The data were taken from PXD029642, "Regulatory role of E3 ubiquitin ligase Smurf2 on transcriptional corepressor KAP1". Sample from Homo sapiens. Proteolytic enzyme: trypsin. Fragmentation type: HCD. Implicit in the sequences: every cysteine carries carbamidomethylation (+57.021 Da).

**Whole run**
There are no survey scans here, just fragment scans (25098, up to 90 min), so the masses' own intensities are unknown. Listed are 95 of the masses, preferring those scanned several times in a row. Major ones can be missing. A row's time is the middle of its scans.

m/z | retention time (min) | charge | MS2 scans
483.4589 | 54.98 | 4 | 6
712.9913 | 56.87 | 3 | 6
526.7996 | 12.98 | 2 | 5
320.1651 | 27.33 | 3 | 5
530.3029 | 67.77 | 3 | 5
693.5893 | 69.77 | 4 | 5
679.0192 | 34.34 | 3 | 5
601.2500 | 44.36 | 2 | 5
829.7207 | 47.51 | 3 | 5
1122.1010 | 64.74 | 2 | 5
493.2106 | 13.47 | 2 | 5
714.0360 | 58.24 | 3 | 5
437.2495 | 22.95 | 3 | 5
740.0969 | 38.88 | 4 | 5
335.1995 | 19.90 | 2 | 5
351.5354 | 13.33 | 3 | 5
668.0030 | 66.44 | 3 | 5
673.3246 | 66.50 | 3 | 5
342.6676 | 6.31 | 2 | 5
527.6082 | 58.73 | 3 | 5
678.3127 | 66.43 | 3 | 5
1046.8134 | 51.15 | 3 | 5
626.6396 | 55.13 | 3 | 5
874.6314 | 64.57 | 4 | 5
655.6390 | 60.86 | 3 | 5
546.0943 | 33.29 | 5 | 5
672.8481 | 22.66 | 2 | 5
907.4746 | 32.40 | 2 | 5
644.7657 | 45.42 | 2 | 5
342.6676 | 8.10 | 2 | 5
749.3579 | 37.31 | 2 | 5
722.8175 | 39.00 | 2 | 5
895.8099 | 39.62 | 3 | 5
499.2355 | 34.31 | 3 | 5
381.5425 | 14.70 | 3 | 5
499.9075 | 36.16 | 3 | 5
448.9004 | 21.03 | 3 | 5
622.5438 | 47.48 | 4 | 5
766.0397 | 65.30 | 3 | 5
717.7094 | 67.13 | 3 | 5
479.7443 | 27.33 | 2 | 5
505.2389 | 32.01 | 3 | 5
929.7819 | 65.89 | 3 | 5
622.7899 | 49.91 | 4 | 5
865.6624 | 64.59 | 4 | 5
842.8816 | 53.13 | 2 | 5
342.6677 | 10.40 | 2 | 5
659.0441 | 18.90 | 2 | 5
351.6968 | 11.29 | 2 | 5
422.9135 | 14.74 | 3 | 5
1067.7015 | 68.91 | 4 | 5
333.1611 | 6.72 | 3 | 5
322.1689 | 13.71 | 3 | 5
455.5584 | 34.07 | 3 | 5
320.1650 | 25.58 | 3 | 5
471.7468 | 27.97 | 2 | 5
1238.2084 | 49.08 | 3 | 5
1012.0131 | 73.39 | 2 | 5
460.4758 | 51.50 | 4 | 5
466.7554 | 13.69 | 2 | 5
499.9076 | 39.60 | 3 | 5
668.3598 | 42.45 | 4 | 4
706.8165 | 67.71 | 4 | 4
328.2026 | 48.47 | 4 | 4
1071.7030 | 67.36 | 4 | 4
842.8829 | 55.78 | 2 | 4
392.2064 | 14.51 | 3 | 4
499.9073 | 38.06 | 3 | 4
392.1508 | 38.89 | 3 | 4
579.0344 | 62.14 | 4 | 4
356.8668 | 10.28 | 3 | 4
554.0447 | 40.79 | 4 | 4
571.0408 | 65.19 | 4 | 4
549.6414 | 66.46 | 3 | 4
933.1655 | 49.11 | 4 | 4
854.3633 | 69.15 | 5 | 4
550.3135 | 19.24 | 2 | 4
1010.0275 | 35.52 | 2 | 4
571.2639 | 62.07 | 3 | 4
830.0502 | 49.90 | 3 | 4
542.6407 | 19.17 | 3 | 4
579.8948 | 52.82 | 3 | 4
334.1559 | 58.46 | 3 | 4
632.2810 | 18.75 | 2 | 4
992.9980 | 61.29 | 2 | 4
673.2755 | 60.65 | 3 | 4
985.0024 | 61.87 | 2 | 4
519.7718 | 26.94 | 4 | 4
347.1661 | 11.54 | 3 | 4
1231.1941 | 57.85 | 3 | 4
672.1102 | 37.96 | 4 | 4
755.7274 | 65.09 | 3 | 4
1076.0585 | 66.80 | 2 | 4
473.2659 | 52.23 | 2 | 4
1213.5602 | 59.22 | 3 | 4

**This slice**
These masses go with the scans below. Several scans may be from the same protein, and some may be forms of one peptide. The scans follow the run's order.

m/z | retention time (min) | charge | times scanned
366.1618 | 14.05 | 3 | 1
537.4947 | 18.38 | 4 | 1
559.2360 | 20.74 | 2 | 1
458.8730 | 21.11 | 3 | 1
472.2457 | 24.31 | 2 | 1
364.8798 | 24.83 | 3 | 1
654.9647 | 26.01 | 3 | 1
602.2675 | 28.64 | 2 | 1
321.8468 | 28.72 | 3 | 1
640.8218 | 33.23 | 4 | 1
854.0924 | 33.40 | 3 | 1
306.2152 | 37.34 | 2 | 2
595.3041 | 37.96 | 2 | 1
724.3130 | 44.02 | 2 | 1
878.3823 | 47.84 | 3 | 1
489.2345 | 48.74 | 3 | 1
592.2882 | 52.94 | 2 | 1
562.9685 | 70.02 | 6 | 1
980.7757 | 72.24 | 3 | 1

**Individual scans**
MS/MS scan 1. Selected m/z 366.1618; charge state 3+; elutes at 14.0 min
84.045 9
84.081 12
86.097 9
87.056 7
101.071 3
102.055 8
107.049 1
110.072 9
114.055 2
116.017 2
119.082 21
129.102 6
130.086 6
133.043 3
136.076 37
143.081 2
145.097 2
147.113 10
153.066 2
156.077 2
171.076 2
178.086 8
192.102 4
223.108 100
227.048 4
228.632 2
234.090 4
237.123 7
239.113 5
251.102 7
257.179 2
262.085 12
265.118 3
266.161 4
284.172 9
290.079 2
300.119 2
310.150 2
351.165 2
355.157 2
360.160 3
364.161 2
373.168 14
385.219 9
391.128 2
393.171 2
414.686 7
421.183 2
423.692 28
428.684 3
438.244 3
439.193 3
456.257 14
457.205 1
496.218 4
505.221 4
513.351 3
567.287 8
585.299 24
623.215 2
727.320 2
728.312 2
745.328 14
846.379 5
Assignment: no reliable match

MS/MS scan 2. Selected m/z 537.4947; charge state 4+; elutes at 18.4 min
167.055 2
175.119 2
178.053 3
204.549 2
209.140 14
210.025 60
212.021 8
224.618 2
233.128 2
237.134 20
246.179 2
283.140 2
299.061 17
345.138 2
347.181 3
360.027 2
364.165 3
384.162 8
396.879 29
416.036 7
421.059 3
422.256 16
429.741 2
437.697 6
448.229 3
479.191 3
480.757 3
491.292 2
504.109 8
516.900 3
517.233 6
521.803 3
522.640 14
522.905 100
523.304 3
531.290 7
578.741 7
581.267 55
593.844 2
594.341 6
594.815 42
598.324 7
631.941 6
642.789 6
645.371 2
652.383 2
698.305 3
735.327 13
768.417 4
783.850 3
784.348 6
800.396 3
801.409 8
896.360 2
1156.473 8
Assignment: HVQTDPGQKPYECKDCGK
Chance of being right: 99%
What each peak is: y_3 +CGK at 364.165, y_4 +D at 479.191, y_6++ +CK at 384.162, y_7 +E at 896.360, y_9 +PY at 1156.473, y_9++ at 578.741, y_10++ +K at 642.789, y_12++ +GQ at 735.327, y_13++ +P at 783.850, y_13+++ at 522.905, b_2 +HV at 237.134, b_5 +QTD at 581.267, y_11-NH3++ at 698.305, b_3-H2O at 347.181, b_4-H2O at 448.229, b_4-H2O++ at 224.618, a_2 at 209.140, internal-PGQ at 283.140, internal-QTD at 345.138, y_13++ isotope at 784.348

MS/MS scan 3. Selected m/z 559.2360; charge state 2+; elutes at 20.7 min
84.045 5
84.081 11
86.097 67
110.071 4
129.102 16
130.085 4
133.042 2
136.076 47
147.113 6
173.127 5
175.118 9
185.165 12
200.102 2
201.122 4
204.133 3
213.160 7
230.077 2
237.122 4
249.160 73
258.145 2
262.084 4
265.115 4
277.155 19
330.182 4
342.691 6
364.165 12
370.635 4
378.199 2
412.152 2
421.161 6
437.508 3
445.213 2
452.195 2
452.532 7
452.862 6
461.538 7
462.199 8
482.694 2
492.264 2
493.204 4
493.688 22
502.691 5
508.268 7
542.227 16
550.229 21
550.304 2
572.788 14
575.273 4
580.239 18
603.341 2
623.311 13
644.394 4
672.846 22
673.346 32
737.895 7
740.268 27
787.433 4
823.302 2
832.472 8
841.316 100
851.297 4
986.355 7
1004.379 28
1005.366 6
Assignment: IYTCSECGK
Chance of being right: 80%
Next best: LYTCSECGK - 20%
The I/L forms fit the peaks equally well.
What each peak is, assuming the first: y_1 +K at 147.113, y_2 +G at 204.133, y_3 +C at 364.165, y_4 +E at 493.204, y_5 +S at 580.239, y_6 +C at 740.268, y_6++ at 370.635, y_7 +T at 841.316, y_7++ at 421.161, y_8 +Y at 1004.379, y_8++ at 502.691, b_2 +IY at 277.155, b_3 +T at 378.199, y_1-H2O at 129.102, y_1-NH3 at 130.085, y_7-H2O at 823.302, y_7-H2O++ at 412.152, y_8-H2O at 986.355, y_8-H2O++ at 493.688, a_2 at 249.160, precursor-H2O++ at 550.229, internal-TC at 262.084, immonium E-H2O at 84.045, immonium K-NH3 at 84.081, immonium L/I at 86.097, immonium C(cam) at 133.042, immonium Y at 136.076

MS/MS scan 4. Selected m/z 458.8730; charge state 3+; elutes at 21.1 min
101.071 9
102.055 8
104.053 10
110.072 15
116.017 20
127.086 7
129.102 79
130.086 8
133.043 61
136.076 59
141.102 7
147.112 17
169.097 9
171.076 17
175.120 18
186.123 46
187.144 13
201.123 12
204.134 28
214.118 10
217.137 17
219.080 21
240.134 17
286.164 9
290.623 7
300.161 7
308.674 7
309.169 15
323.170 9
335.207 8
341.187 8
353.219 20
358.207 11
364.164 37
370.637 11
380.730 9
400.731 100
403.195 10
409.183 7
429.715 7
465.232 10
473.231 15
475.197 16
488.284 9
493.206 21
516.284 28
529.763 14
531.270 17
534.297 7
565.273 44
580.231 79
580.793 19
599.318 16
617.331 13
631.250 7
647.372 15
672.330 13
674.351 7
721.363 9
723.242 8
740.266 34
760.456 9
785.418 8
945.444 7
Assignment: EKIYTCSECGK
Chance of being right: 80%
Next best: EKLYTCSECGK - 20%
The I/L forms fit the peaks equally well.
What each peak is, assuming the first: y_1 +K at 147.112, y_2 +G at 204.134, y_3 +C at 364.164, y_4 +E at 493.206, y_5++ +S at 290.623, y_6 +C at 740.266, y_6++ at 370.637, y_1-H2O at 129.102, y_1-NH3 at 130.086, y_2-H2O at 186.123, y_4-H2O at 475.197, y_6-NH3 at 723.242, b_2-H2O at 240.134, b_3-H2O at 353.219, b_4-H2O at 516.284, b_5-H2O at 617.331, b_5-H2O++ at 309.169, a_1 at 102.055, immonium C(cam) at 133.043, immonium Y at 136.076

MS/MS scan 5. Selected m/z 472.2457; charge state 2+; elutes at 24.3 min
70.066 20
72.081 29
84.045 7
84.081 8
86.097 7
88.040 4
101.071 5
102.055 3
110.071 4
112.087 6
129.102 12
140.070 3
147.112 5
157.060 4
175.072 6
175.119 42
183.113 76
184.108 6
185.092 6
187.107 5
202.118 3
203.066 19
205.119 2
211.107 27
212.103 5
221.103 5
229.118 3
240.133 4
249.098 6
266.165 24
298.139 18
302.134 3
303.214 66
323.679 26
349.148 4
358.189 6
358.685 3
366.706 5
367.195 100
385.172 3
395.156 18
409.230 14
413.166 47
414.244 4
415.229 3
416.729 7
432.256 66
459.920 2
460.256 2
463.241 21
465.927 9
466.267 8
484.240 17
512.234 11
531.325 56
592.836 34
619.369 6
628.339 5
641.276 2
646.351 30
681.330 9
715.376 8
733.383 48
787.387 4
Assignment: EPADVEKR
Chance of being right: 75%
What each peak is: y_1 +R at 175.119, y_2 +K at 303.214, y_3 +E at 432.256, y_4 +V at 531.325, y_4++ at 266.165, y_5 +D at 646.351, y_5++ at 323.679, b_3 +EPA at 298.139, b_4 +D at 413.166, b_5 +V at 512.234, b_6 +E at 641.276, y_3-H2O at 414.244, y_3-NH3 at 415.229, y_5-H2O at 628.339, b_4-H2O at 395.156, a_1 at 102.055, a_4 at 385.172, a_5 at 484.240, precursor-H2O++ at 463.241, internal-VE-H2O at 211.107, internal-VE at 229.118, immonium P at 70.066, immonium V at 72.081, immonium E-H2O at 84.045, immonium K-NH3 at 84.081, immonium D at 88.040, immonium R-NH3 at 112.087

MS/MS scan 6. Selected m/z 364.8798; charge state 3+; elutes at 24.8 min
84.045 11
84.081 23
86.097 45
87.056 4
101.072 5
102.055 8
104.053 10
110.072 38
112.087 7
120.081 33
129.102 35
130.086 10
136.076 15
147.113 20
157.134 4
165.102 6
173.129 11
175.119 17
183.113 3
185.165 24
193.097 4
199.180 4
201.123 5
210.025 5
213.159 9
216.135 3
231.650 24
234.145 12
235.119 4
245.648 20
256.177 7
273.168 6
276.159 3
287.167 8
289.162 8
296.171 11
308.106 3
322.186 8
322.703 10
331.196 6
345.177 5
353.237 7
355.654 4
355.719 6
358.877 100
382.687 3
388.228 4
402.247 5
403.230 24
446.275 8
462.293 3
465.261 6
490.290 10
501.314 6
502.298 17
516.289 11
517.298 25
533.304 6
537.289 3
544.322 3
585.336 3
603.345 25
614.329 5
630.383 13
Assignment: RVPHTVLDR
Chance of being right: 99%
What each peak is: y_1 +R at 175.119, y_3 +LD at 403.230, y_4 +V at 502.298, y_5 +T at 603.345, b_2 +RV at 256.177, b_4 +PH at 490.290, b_4++ at 245.648, b_5++ +T at 296.171, b_7++ +VL at 402.247, y_5-H2O at 585.336, b_2-NH3++ at 120.081, b_5-H2O++ at 287.167, a_4 at 462.293, precursor-H2O+++ at 358.877, internal-TV-CO at 173.129, internal-TV-H2O at 183.113, internal-VL-CO at 185.165, internal-TV at 201.123, internal-VL at 213.159, internal-PH at 235.119, immonium L/I at 86.097, immonium H at 110.072, immonium R-NH3 at 112.087

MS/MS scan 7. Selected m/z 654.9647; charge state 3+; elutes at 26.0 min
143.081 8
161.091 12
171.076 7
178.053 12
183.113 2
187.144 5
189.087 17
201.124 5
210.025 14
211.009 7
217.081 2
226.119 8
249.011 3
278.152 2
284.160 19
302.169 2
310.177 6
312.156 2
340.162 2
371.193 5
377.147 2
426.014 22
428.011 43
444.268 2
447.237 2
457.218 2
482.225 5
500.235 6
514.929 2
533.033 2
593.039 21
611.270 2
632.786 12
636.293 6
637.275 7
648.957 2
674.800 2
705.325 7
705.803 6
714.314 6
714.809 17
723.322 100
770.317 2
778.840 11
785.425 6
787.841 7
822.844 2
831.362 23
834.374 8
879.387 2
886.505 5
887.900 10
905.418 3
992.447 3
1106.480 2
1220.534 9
Assignment: STLSEPQNNSAEGNSHKY
Chance of being right: 99%
What each peak is: y_2 +KY at 310.177, y_3 +H at 447.237, y_6 +GNS at 705.325, y_7 +E at 834.374, y_8 +A at 905.418, y_9 +S at 992.447, y_10 +N at 1106.480, y_11 +N at 1220.534, y_12++ +Q at 674.800, y_13++ +P at 723.322, y_14++ +E at 787.841, y_15++ +S at 831.362, y_16++ +L at 887.900, b_2 +ST at 189.087, b_3 +L at 302.169, y_13-H2O++ at 714.314, y_13-NH3++ at 714.809, y_14-H2O++ at 778.840, y_15-NH3++ at 822.844, y_16-NH3++ at 879.387, b_2-H2O at 171.076, b_3-H2O at 284.160, b_4-H2O at 371.193, b_5-H2O at 500.235, a_2 at 161.091, precursor-H2O+++ at 648.957, internal-LS-H2O at 183.113, internal-LS at 201.124, internal-SE at 217.081, internal-PQ at 226.119, internal-PQN at 340.162

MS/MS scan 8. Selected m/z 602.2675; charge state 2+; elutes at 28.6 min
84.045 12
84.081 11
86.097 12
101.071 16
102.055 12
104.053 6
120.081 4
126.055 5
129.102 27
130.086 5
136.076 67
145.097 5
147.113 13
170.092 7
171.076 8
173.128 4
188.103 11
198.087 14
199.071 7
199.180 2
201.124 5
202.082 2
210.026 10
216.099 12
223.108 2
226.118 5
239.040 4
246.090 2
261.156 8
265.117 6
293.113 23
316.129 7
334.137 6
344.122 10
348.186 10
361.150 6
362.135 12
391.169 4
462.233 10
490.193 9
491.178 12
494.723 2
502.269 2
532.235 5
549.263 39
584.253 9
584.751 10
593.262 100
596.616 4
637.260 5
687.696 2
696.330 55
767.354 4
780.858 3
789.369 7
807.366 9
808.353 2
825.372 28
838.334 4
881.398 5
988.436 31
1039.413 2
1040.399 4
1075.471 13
Assignment: QSYEFSNSNK
Chance of being right: 99%
What each peak is: y_1 +K at 147.113, y_2 +N at 261.156, y_3 +S at 348.186, y_4 +N at 462.233, y_5 +S at 549.263, y_6 +F at 696.330, y_7 +E at 825.372, y_8 +Y at 988.436, y_8++ at 494.723, y_9 +S at 1075.471, b_2 +QS at 216.099, y_1-H2O at 129.102, y_1-NH3 at 130.086, y_5-NH3 at 532.235, y_7-H2O at 807.366, y_7-NH3 at 808.353, b_2-H2O at 198.087, b_2-NH3 at 199.071, b_3-H2O at 361.150, b_3-NH3 at 362.135, b_4-H2O at 490.193, b_4-NH3 at 491.178, b_5-H2O at 637.260, b_7-H2O at 838.334, b_9-H2O at 1039.413, b_9-NH3 at 1040.399, a_1 at 101.071, a_2 at 188.103, precursor-H2O++ at 593.262, internal-SN at 202.082, internal-YE-CO at 265.117, internal-YE at 293.113, immonium E-H2O at 84.045, immonium K-NH3 at 84.081, immonium E at 102.055, immonium F at 120.081, immonium Y at 136.076

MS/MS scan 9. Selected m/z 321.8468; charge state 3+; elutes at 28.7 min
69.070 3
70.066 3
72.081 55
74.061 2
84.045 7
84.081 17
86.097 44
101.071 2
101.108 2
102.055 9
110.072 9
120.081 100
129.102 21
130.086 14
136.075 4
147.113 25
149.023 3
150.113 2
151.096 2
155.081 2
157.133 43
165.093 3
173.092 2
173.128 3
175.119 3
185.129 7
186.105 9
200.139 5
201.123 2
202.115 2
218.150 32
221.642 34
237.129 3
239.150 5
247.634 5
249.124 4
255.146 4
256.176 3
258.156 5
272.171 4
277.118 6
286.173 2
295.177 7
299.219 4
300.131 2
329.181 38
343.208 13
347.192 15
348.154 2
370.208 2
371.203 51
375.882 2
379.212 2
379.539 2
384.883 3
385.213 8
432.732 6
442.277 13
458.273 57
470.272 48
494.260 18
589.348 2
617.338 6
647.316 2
Assignment: VRDVFEAK
Chance of being right: 99%
What each peak is: y_1 +K at 147.113, y_1++ at 74.061, y_2 +A at 218.150, y_3 +E at 347.192, y_4 +F at 494.260, y_4++ at 247.634, y_7++ +RDV at 432.732, b_2 +VR at 256.176, b_3 +D at 371.203, b_3++ at 186.105, b_4 +V at 470.272, b_5 +F at 617.338, y_1-H2O at 129.102, y_1-NH3 at 130.086, y_2-H2O at 200.139, y_2-NH3 at 201.123, y_3-H2O at 329.181, y_3-H2O++ at 165.093, b_2-NH3 at 239.150, b_2-NH3++ at 120.081, a_3 at 343.208, a_4 at 442.277, a_5 at 589.348, internal-FE-CO at 249.124, internal-FE at 277.118, internal-FEA at 348.154, immonium V at 72.081, immonium E-H2O at 84.045, immonium K-NH3 at 84.081, immonium K at 101.108, immonium E at 102.055

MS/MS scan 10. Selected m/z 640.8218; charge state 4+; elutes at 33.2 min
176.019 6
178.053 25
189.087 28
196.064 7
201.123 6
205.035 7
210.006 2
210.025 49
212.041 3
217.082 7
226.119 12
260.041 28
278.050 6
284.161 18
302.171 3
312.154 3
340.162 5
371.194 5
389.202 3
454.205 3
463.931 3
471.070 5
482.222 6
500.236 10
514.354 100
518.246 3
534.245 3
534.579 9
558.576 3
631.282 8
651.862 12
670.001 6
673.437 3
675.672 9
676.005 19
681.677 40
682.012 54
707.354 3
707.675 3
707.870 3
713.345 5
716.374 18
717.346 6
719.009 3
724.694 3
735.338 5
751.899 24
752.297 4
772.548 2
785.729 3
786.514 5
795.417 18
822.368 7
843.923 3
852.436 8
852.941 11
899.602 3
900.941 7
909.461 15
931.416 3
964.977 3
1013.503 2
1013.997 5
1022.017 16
Compared with scan 7, the neutral mass is about 597.39 Da heavier. The peaks in common include that scan's b_2 and b_3. Shifted by that mass, divided by the ion's charge: that scan's y_13++ to 1022.017 (y_18++ here).
Assignment: STLSEPQNNSAEGNSHKYDILKK
Chance of being right: 90%
What each peak is: y_11++ at 651.862, y_12++ +E at 716.374, y_13++ +A at 751.899, y_14++ +S at 795.417, y_15++ +N at 852.436, y_16++ +N at 909.461, y_18++ +PQ at 1022.017, y_18+++ at 681.677, y_19+++ +E at 724.694, b_2 +ST at 189.087, b_3 +L at 302.171, b_4 +S at 389.202, b_5 +E at 518.246, y_12-NH3++ at 707.870, y_15-NH3++ at 843.923, y_16-NH3++ at 900.941, y_17-NH3++ at 964.977, y_18-NH3++ at 1013.503, b_3-H2O at 284.161, b_4-H2O at 371.194, b_5-H2O at 500.236, internal-PQN at 340.162, internal-PQNN at 454.205, y_18+++ isotope at 682.012, y_15++ isotope at 852.941, y_18-NH3++ isotope at 1013.997

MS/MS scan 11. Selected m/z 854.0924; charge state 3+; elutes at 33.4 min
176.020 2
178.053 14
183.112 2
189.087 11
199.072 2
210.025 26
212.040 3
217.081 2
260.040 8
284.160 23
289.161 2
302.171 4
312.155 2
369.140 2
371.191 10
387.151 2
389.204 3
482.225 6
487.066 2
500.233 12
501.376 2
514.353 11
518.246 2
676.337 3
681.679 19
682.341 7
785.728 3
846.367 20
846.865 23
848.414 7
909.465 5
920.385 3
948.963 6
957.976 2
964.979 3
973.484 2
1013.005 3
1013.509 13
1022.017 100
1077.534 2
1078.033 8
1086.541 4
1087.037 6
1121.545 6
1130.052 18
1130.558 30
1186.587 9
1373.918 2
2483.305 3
The same neutral mass as scan 10, in a different charge state and at about the same time. The peaks in common include that scan's b_2, b_3, b_4, b_5, y_16++ and y_18++.
Assignment: STLSEPQNNSAEGNSHKYDILKK
Chance of being right: 90%
What each peak is: y_4 at 501.376, y_16++ at 909.465, y_17++ +Q at 973.484, y_18++ +P at 1022.017, y_19++ +E at 1086.541, y_20++ +S at 1130.052, y_21++ +L at 1186.587, b_2 +ST at 189.087, b_3 +L at 302.171, b_4 +S at 389.204, b_5 +E at 518.246, y_17-NH3++ at 964.979, y_18-H2O++ at 1013.005, y_18-NH3++ at 1013.509, y_19-H2O++ at 1077.534, y_19-NH3++ at 1078.033, y_20-NH3++ at 1121.545, b_3-H2O at 284.160, b_4-H2O at 371.191, b_5-H2O at 500.233, precursor-NH3+++ at 848.414, internal-SE-H2O at 199.072, internal-SE at 217.081, y_19++ isotope at 1087.037, y_20++ isotope at 1130.558

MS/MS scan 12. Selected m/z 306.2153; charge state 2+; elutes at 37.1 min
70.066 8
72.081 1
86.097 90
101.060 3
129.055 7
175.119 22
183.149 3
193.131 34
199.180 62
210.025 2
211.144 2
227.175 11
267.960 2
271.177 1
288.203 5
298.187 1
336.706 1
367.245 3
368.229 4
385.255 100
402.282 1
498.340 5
Assignment: not identified

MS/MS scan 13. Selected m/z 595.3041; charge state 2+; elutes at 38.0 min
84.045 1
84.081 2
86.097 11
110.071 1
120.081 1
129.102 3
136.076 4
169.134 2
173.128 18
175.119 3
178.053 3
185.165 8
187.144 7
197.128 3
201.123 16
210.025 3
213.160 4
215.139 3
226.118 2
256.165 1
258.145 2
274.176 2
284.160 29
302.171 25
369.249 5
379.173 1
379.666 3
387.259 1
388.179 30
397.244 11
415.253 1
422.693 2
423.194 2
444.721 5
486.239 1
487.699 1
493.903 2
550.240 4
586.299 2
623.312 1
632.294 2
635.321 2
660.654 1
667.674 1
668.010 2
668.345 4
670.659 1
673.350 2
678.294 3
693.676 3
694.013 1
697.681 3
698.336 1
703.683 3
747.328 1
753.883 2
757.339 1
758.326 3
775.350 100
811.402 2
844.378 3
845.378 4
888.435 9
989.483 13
Assignment: SLTLPQTCNR
Chance of being right: 99%
What each peak is: y_1 +R at 175.119, y_4 +TCN at 550.240, y_5 +Q at 678.294, y_6 +P at 775.350, y_6++ at 388.179, y_7 +L at 888.435, y_7++ at 444.721, y_8 +T at 989.483, b_2 +SL at 201.123, b_3 +T at 302.171, b_4 +L at 415.253, y_6-H2O at 757.339, y_6-NH3 at 758.326, y_6-H2O++ at 379.173, y_6-NH3++ at 379.666, y_8-H2O++ at 486.239, b_3-H2O at 284.160, b_4-H2O at 397.244, a_2 at 173.128, a_3 at 274.176, a_4 at 387.259, precursor-H2O++ at 586.299, internal-LT-CO at 187.144, internal-LT-H2O at 197.128, internal-LT at 215.139, internal-PQ at 226.118, immonium Q-NH3 at 84.045, immonium L/I at 86.097

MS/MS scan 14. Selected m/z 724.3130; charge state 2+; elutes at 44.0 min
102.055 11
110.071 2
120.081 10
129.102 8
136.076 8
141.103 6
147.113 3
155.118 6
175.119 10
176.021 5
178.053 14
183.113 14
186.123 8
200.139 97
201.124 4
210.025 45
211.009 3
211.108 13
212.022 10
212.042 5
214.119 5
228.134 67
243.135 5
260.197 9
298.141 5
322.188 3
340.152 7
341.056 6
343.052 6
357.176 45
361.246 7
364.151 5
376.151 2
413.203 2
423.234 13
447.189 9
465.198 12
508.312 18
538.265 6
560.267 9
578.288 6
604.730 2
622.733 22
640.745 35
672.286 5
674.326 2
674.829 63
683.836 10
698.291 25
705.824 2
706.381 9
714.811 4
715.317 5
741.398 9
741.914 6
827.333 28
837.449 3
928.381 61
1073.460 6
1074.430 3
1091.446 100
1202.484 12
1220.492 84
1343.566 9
Assignment: NLEYTECDTFR
Chance of being right: 99%
What each peak is: y_1 +R at 175.119, y_2 +F at 322.188, y_3 +T at 423.234, y_4 +D at 538.265, y_5 +C at 698.291, y_6 +E at 827.333, y_7 +T at 928.381, y_8 +Y at 1091.446, y_9 +E at 1220.492, b_2 +NL at 228.134, b_3 +E at 357.176, y_8-NH3 at 1074.430, y_9-H2O at 1202.484, b_2-NH3 at 211.108, b_3-NH3 at 340.152, a_2 at 200.139, precursor-H2O++ at 715.317, internal-LE at 243.135, internal-DTF at 364.151, immonium E at 102.055, immonium F at 120.081, immonium Y at 136.076

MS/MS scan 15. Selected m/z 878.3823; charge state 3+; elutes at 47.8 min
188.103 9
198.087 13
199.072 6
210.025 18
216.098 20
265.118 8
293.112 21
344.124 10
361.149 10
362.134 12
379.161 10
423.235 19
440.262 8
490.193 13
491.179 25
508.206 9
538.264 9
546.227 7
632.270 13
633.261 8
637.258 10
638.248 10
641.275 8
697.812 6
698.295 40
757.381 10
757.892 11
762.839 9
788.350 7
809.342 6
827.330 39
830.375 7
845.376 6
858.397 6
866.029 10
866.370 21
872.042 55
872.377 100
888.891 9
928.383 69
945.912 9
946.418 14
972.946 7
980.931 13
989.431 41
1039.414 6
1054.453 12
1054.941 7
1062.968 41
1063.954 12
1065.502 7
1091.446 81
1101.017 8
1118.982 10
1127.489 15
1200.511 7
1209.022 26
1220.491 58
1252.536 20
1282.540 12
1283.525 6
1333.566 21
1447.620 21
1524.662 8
Assignment: QSYEFSNSNKNLEYTECDTFR with an M+1 precursor
Chance of being right: 99%
What each peak is: y_3 +TFR at 423.235, y_4 +D at 538.264, y_5 +C at 698.295, y_6 +E at 827.330, y_7 +T at 928.383, y_8 +Y at 1091.446, y_8++ at 546.227, y_9 +E at 1220.491, y_10 +L at 1333.566, y_11 +N at 1447.620, y_12++ +K at 788.350, y_13++ +N at 845.376, y_14++ +S at 888.891, y_15++ +N at 945.912, y_16++ +S at 989.431, y_17++ +F at 1062.968, y_18++ +E at 1127.489, y_19++ +Y at 1209.022, y_20++ +S at 1252.536, b_2 +QS at 216.098, b_3 +Y at 379.161, b_4 +E at 508.206, y_16-NH3++ at 980.931, y_17-NH3++ at 1054.453, y_18-NH3++ at 1118.982, y_19-NH3++ at 1200.511, b_2-H2O at 198.087, b_2-NH3 at 199.072, b_3-H2O at 361.149, b_3-NH3 at 362.134, b_4-H2O at 490.193, b_4-NH3 at 491.179, b_5-H2O at 637.258, b_5-NH3 at 638.248, b_9-H2O at 1039.414, b_11-NH3 at 1282.540, b_11-H2O++ at 641.275, b_12-H2O++ at 697.812, b_13-NH3 at 1524.662, b_13-NH3++ at 762.839, a_2 at 188.103, precursor-H2O+++ at 872.042, precursor-NH3+++ at 872.377, internal-YT at 265.118, internal-YE at 293.112, y_15++ isotope at 946.418

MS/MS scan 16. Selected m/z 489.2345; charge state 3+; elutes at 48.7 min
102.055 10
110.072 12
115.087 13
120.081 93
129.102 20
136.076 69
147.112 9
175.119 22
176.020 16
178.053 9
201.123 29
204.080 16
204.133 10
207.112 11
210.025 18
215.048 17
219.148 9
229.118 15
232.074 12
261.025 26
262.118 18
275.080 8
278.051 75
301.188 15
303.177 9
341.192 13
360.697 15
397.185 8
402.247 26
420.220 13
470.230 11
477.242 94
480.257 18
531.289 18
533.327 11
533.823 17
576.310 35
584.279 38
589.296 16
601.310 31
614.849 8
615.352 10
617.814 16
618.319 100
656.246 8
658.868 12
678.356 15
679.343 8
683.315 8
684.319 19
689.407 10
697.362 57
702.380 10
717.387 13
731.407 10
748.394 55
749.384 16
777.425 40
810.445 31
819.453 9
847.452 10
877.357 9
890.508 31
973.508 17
Assignment: ACGGFYLLNEHGK
Chance of being right: 99%
What each peak is: y_1 +K at 147.112, y_2 +G at 204.133, y_3 +H at 341.192, y_4 +E at 470.230, y_5 +N at 584.279, y_6 +L at 697.362, y_7 +L at 810.445, y_8 +Y at 973.508, y_10++ +GF at 589.296, y_11++ +G at 617.814, b_2 +AC at 232.074, b_6 at 656.246, y_1-H2O at 129.102, y_6-H2O at 679.343, a_2 at 204.080, internal-GGF at 262.118, internal-CGG at 275.080, immonium E at 102.055, immonium H at 110.072, immonium F at 120.081, immonium Y at 136.076

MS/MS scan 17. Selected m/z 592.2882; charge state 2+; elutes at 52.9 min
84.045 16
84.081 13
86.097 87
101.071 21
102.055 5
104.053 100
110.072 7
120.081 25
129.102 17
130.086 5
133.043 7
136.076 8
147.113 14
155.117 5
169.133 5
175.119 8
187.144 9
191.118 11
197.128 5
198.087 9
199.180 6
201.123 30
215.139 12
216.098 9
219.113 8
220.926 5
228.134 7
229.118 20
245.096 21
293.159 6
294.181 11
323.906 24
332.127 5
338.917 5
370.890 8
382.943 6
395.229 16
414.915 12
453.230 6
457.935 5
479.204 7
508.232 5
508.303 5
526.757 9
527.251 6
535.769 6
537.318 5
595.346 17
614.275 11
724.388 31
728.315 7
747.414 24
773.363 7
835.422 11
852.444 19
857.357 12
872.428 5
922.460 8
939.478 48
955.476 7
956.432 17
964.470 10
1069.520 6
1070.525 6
Assignment: (ac)-AMSQESLTFK
Chance of being right: 99%
What each peak is: y_1 +K at 147.113, y_2 +F at 294.181, y_3 +T at 395.229, y_5 +SL at 595.346, y_6 +E at 724.388, y_7 +Q at 852.444, y_8 +S at 939.478, y_9 +M at 1070.525, b_2 +(ac)-AM at 245.096, b_3 +S at 332.127, y_1-H2O at 129.102, y_1-NH3 at 130.086, y_7-NH3 at 835.422, y_8-NH3 at 922.460, y_9-H2O++ at 526.757, y_9-NH3++ at 527.251, internal-LT-CO at 187.144, internal-LT-H2O at 197.128, internal-SQ-H2O at 198.087, internal-SL at 201.123, internal-LT at 215.139, internal-SQ at 216.098, immonium E-H2O at 84.045, immonium K-NH3 at 84.081, immonium L/I at 86.097, immonium Q at 101.071, immonium E at 102.055, immonium M at 104.053, immonium F at 120.081

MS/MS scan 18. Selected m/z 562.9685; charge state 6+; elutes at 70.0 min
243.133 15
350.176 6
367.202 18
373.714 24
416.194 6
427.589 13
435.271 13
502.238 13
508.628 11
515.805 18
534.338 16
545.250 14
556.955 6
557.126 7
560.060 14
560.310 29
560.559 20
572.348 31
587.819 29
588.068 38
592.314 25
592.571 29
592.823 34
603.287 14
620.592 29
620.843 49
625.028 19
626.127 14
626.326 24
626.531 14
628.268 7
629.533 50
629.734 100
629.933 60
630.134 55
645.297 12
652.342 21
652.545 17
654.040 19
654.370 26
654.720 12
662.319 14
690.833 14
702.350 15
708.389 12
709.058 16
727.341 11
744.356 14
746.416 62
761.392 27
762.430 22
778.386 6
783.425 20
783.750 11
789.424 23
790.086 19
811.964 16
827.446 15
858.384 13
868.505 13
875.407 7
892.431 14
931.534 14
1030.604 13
Assignment: NLYRDVMLENYSHLVSVGHLVGKPDVIFR with an M+2 precursor
Chance of being right: 90%
Next best: NLYRDVMLEN(deam)YSHLVSVGHLVGKPDVIFR with an M+1 precursor - 5%
Deamidation and a 13C precursor both add about 1 Da.
What each peak is, assuming the first: y_3 +IFR at 435.271, y_4 +V at 534.338, y_6 +PD at 746.416, y_6++ at 373.714, y_8 +GK at 931.534, y_9 +V at 1030.604, y_9++ at 515.805, y_10++ +L at 572.348, y_11+++ +H at 427.589, y_14++ +SVG at 762.430, y_14+++ at 508.628, y_15++ +V at 811.964, y_16++ +L at 868.505, y_17+++ +H at 625.028, y_18+++ +S at 654.040, y_19+++ +Y at 708.389, y_21+++ +EN at 789.424, b_5 at 662.319, b_6 +V at 761.392, b_7 +M at 892.431, b_5-NH3 at 645.297, b_6-NH3 at 744.356, b_7-NH3 at 875.407, y_18+++ isotope at 654.370

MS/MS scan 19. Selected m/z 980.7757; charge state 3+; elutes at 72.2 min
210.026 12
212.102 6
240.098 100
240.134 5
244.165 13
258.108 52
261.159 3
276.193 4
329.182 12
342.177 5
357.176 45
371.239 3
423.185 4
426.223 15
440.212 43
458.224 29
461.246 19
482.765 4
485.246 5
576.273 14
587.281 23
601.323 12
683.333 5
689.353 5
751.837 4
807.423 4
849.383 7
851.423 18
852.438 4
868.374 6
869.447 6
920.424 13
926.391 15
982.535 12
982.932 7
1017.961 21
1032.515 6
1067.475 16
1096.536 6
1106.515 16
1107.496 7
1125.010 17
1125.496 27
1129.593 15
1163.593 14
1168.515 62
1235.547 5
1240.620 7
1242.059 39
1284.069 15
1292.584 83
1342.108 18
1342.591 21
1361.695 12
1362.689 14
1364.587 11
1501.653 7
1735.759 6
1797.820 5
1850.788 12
Assignment: (ac)-SQVTFSDVAIDFSHEEWACLDSAQR
Chance of being right: 99%
What each peak is: y_4 at 461.246, y_5 +D at 576.273, y_6 +L at 689.353, y_7 +C at 849.383, y_8 +A at 920.424, y_9 +W at 1106.515, y_10 +E at 1235.547, y_11 +E at 1364.587, y_12 +H at 1501.653, y_14 +FS at 1735.759, y_14++ at 868.374, y_15 +D at 1850.788, y_17++ +AI at 1017.961, y_18++ +V at 1067.475, y_19++ +D at 1125.010, y_20++ +S at 1168.515, y_21++ +F at 1242.059, y_22++ +T at 1292.584, y_23++ +V at 1342.108, b_2 +(ac)-SQ at 258.108, b_3 +V at 357.176, b_4 +T at 458.224, b_22++ at 1284.069, b_2-H2O at 240.098, b_4-H2O at 440.212, b_5-H2O at 587.281, a_3 at 329.182

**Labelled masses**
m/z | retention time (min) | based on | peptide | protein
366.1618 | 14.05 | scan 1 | unknown | -
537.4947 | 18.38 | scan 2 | HVQTDPGQKPYECKDCGK | ZNF778
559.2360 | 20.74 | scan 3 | IYTCSECGK (I or L uncertain) | ZNF302 (or a close relative)
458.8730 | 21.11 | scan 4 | EKIYTCSECGK (I or L uncertain) | ZNF302 (or a close relative)
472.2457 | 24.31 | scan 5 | EPADVEKR (uncertain) | -
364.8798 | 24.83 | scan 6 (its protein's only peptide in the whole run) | RVPHTVLDR | CEP70 (rests on one peptide)
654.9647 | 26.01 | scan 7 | STLSEPQNNSAEGNSHKY | ZNF302
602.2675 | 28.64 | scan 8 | QSYEFSNSNK | ZNF302
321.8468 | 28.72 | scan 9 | VRDVFEAK | IMPDH2
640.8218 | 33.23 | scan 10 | STLSEPQNNSAEGNSHKYDILKK | ZNF302
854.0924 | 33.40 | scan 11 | STLSEPQNNSAEGNSHKYDILKK | ZNF302
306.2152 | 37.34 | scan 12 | unknown | -
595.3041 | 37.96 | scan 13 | SLTLPQTCNR | ZNF302 (or a close relative)
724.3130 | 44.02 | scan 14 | NLEYTECDTFR | ZNF302
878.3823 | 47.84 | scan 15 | QSYEFSNSNKNLEYTECDTFR with an M+1 precursor | ZNF302
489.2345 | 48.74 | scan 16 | ACGGFYLLNEHGK | ZNF778
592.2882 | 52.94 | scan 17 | (ac)-AMSQESLTFK | ZNF674 (or a close relative)
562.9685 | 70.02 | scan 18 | NLYRDVMLENYSHLVSVGHLVGKPDVIFR with an M+2 precursor | ZNF674
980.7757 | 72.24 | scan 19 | (ac)-SQVTFSDVAIDFSHEEWACLDSAQR | ZNF302

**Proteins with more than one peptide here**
- Scans 2 and 16: 2 peptides of Zinc finger protein 778 (ZNF778, Q96MU6). These scans cover residues 327-357 of its 729 residues.
- Scans 3, 4, 7, 8, 10, 11, 13, 14, 15 and 19: 9 peptides of Zinc finger protein 302 (ZNF302, Q9NR11). These scans cover residues 2-26, 184-204, 211-233 and 267-287 of its 478 residues. 3 of the peptides could also come from a close relative.
- Scans 17 and 18: 2 peptides of Zinc finger protein 674 (ZNF674, Q2M3X9). These scans cover residues 2-11 and 31-59 of its 581 residues. 1 of the peptides could also come from a close relative.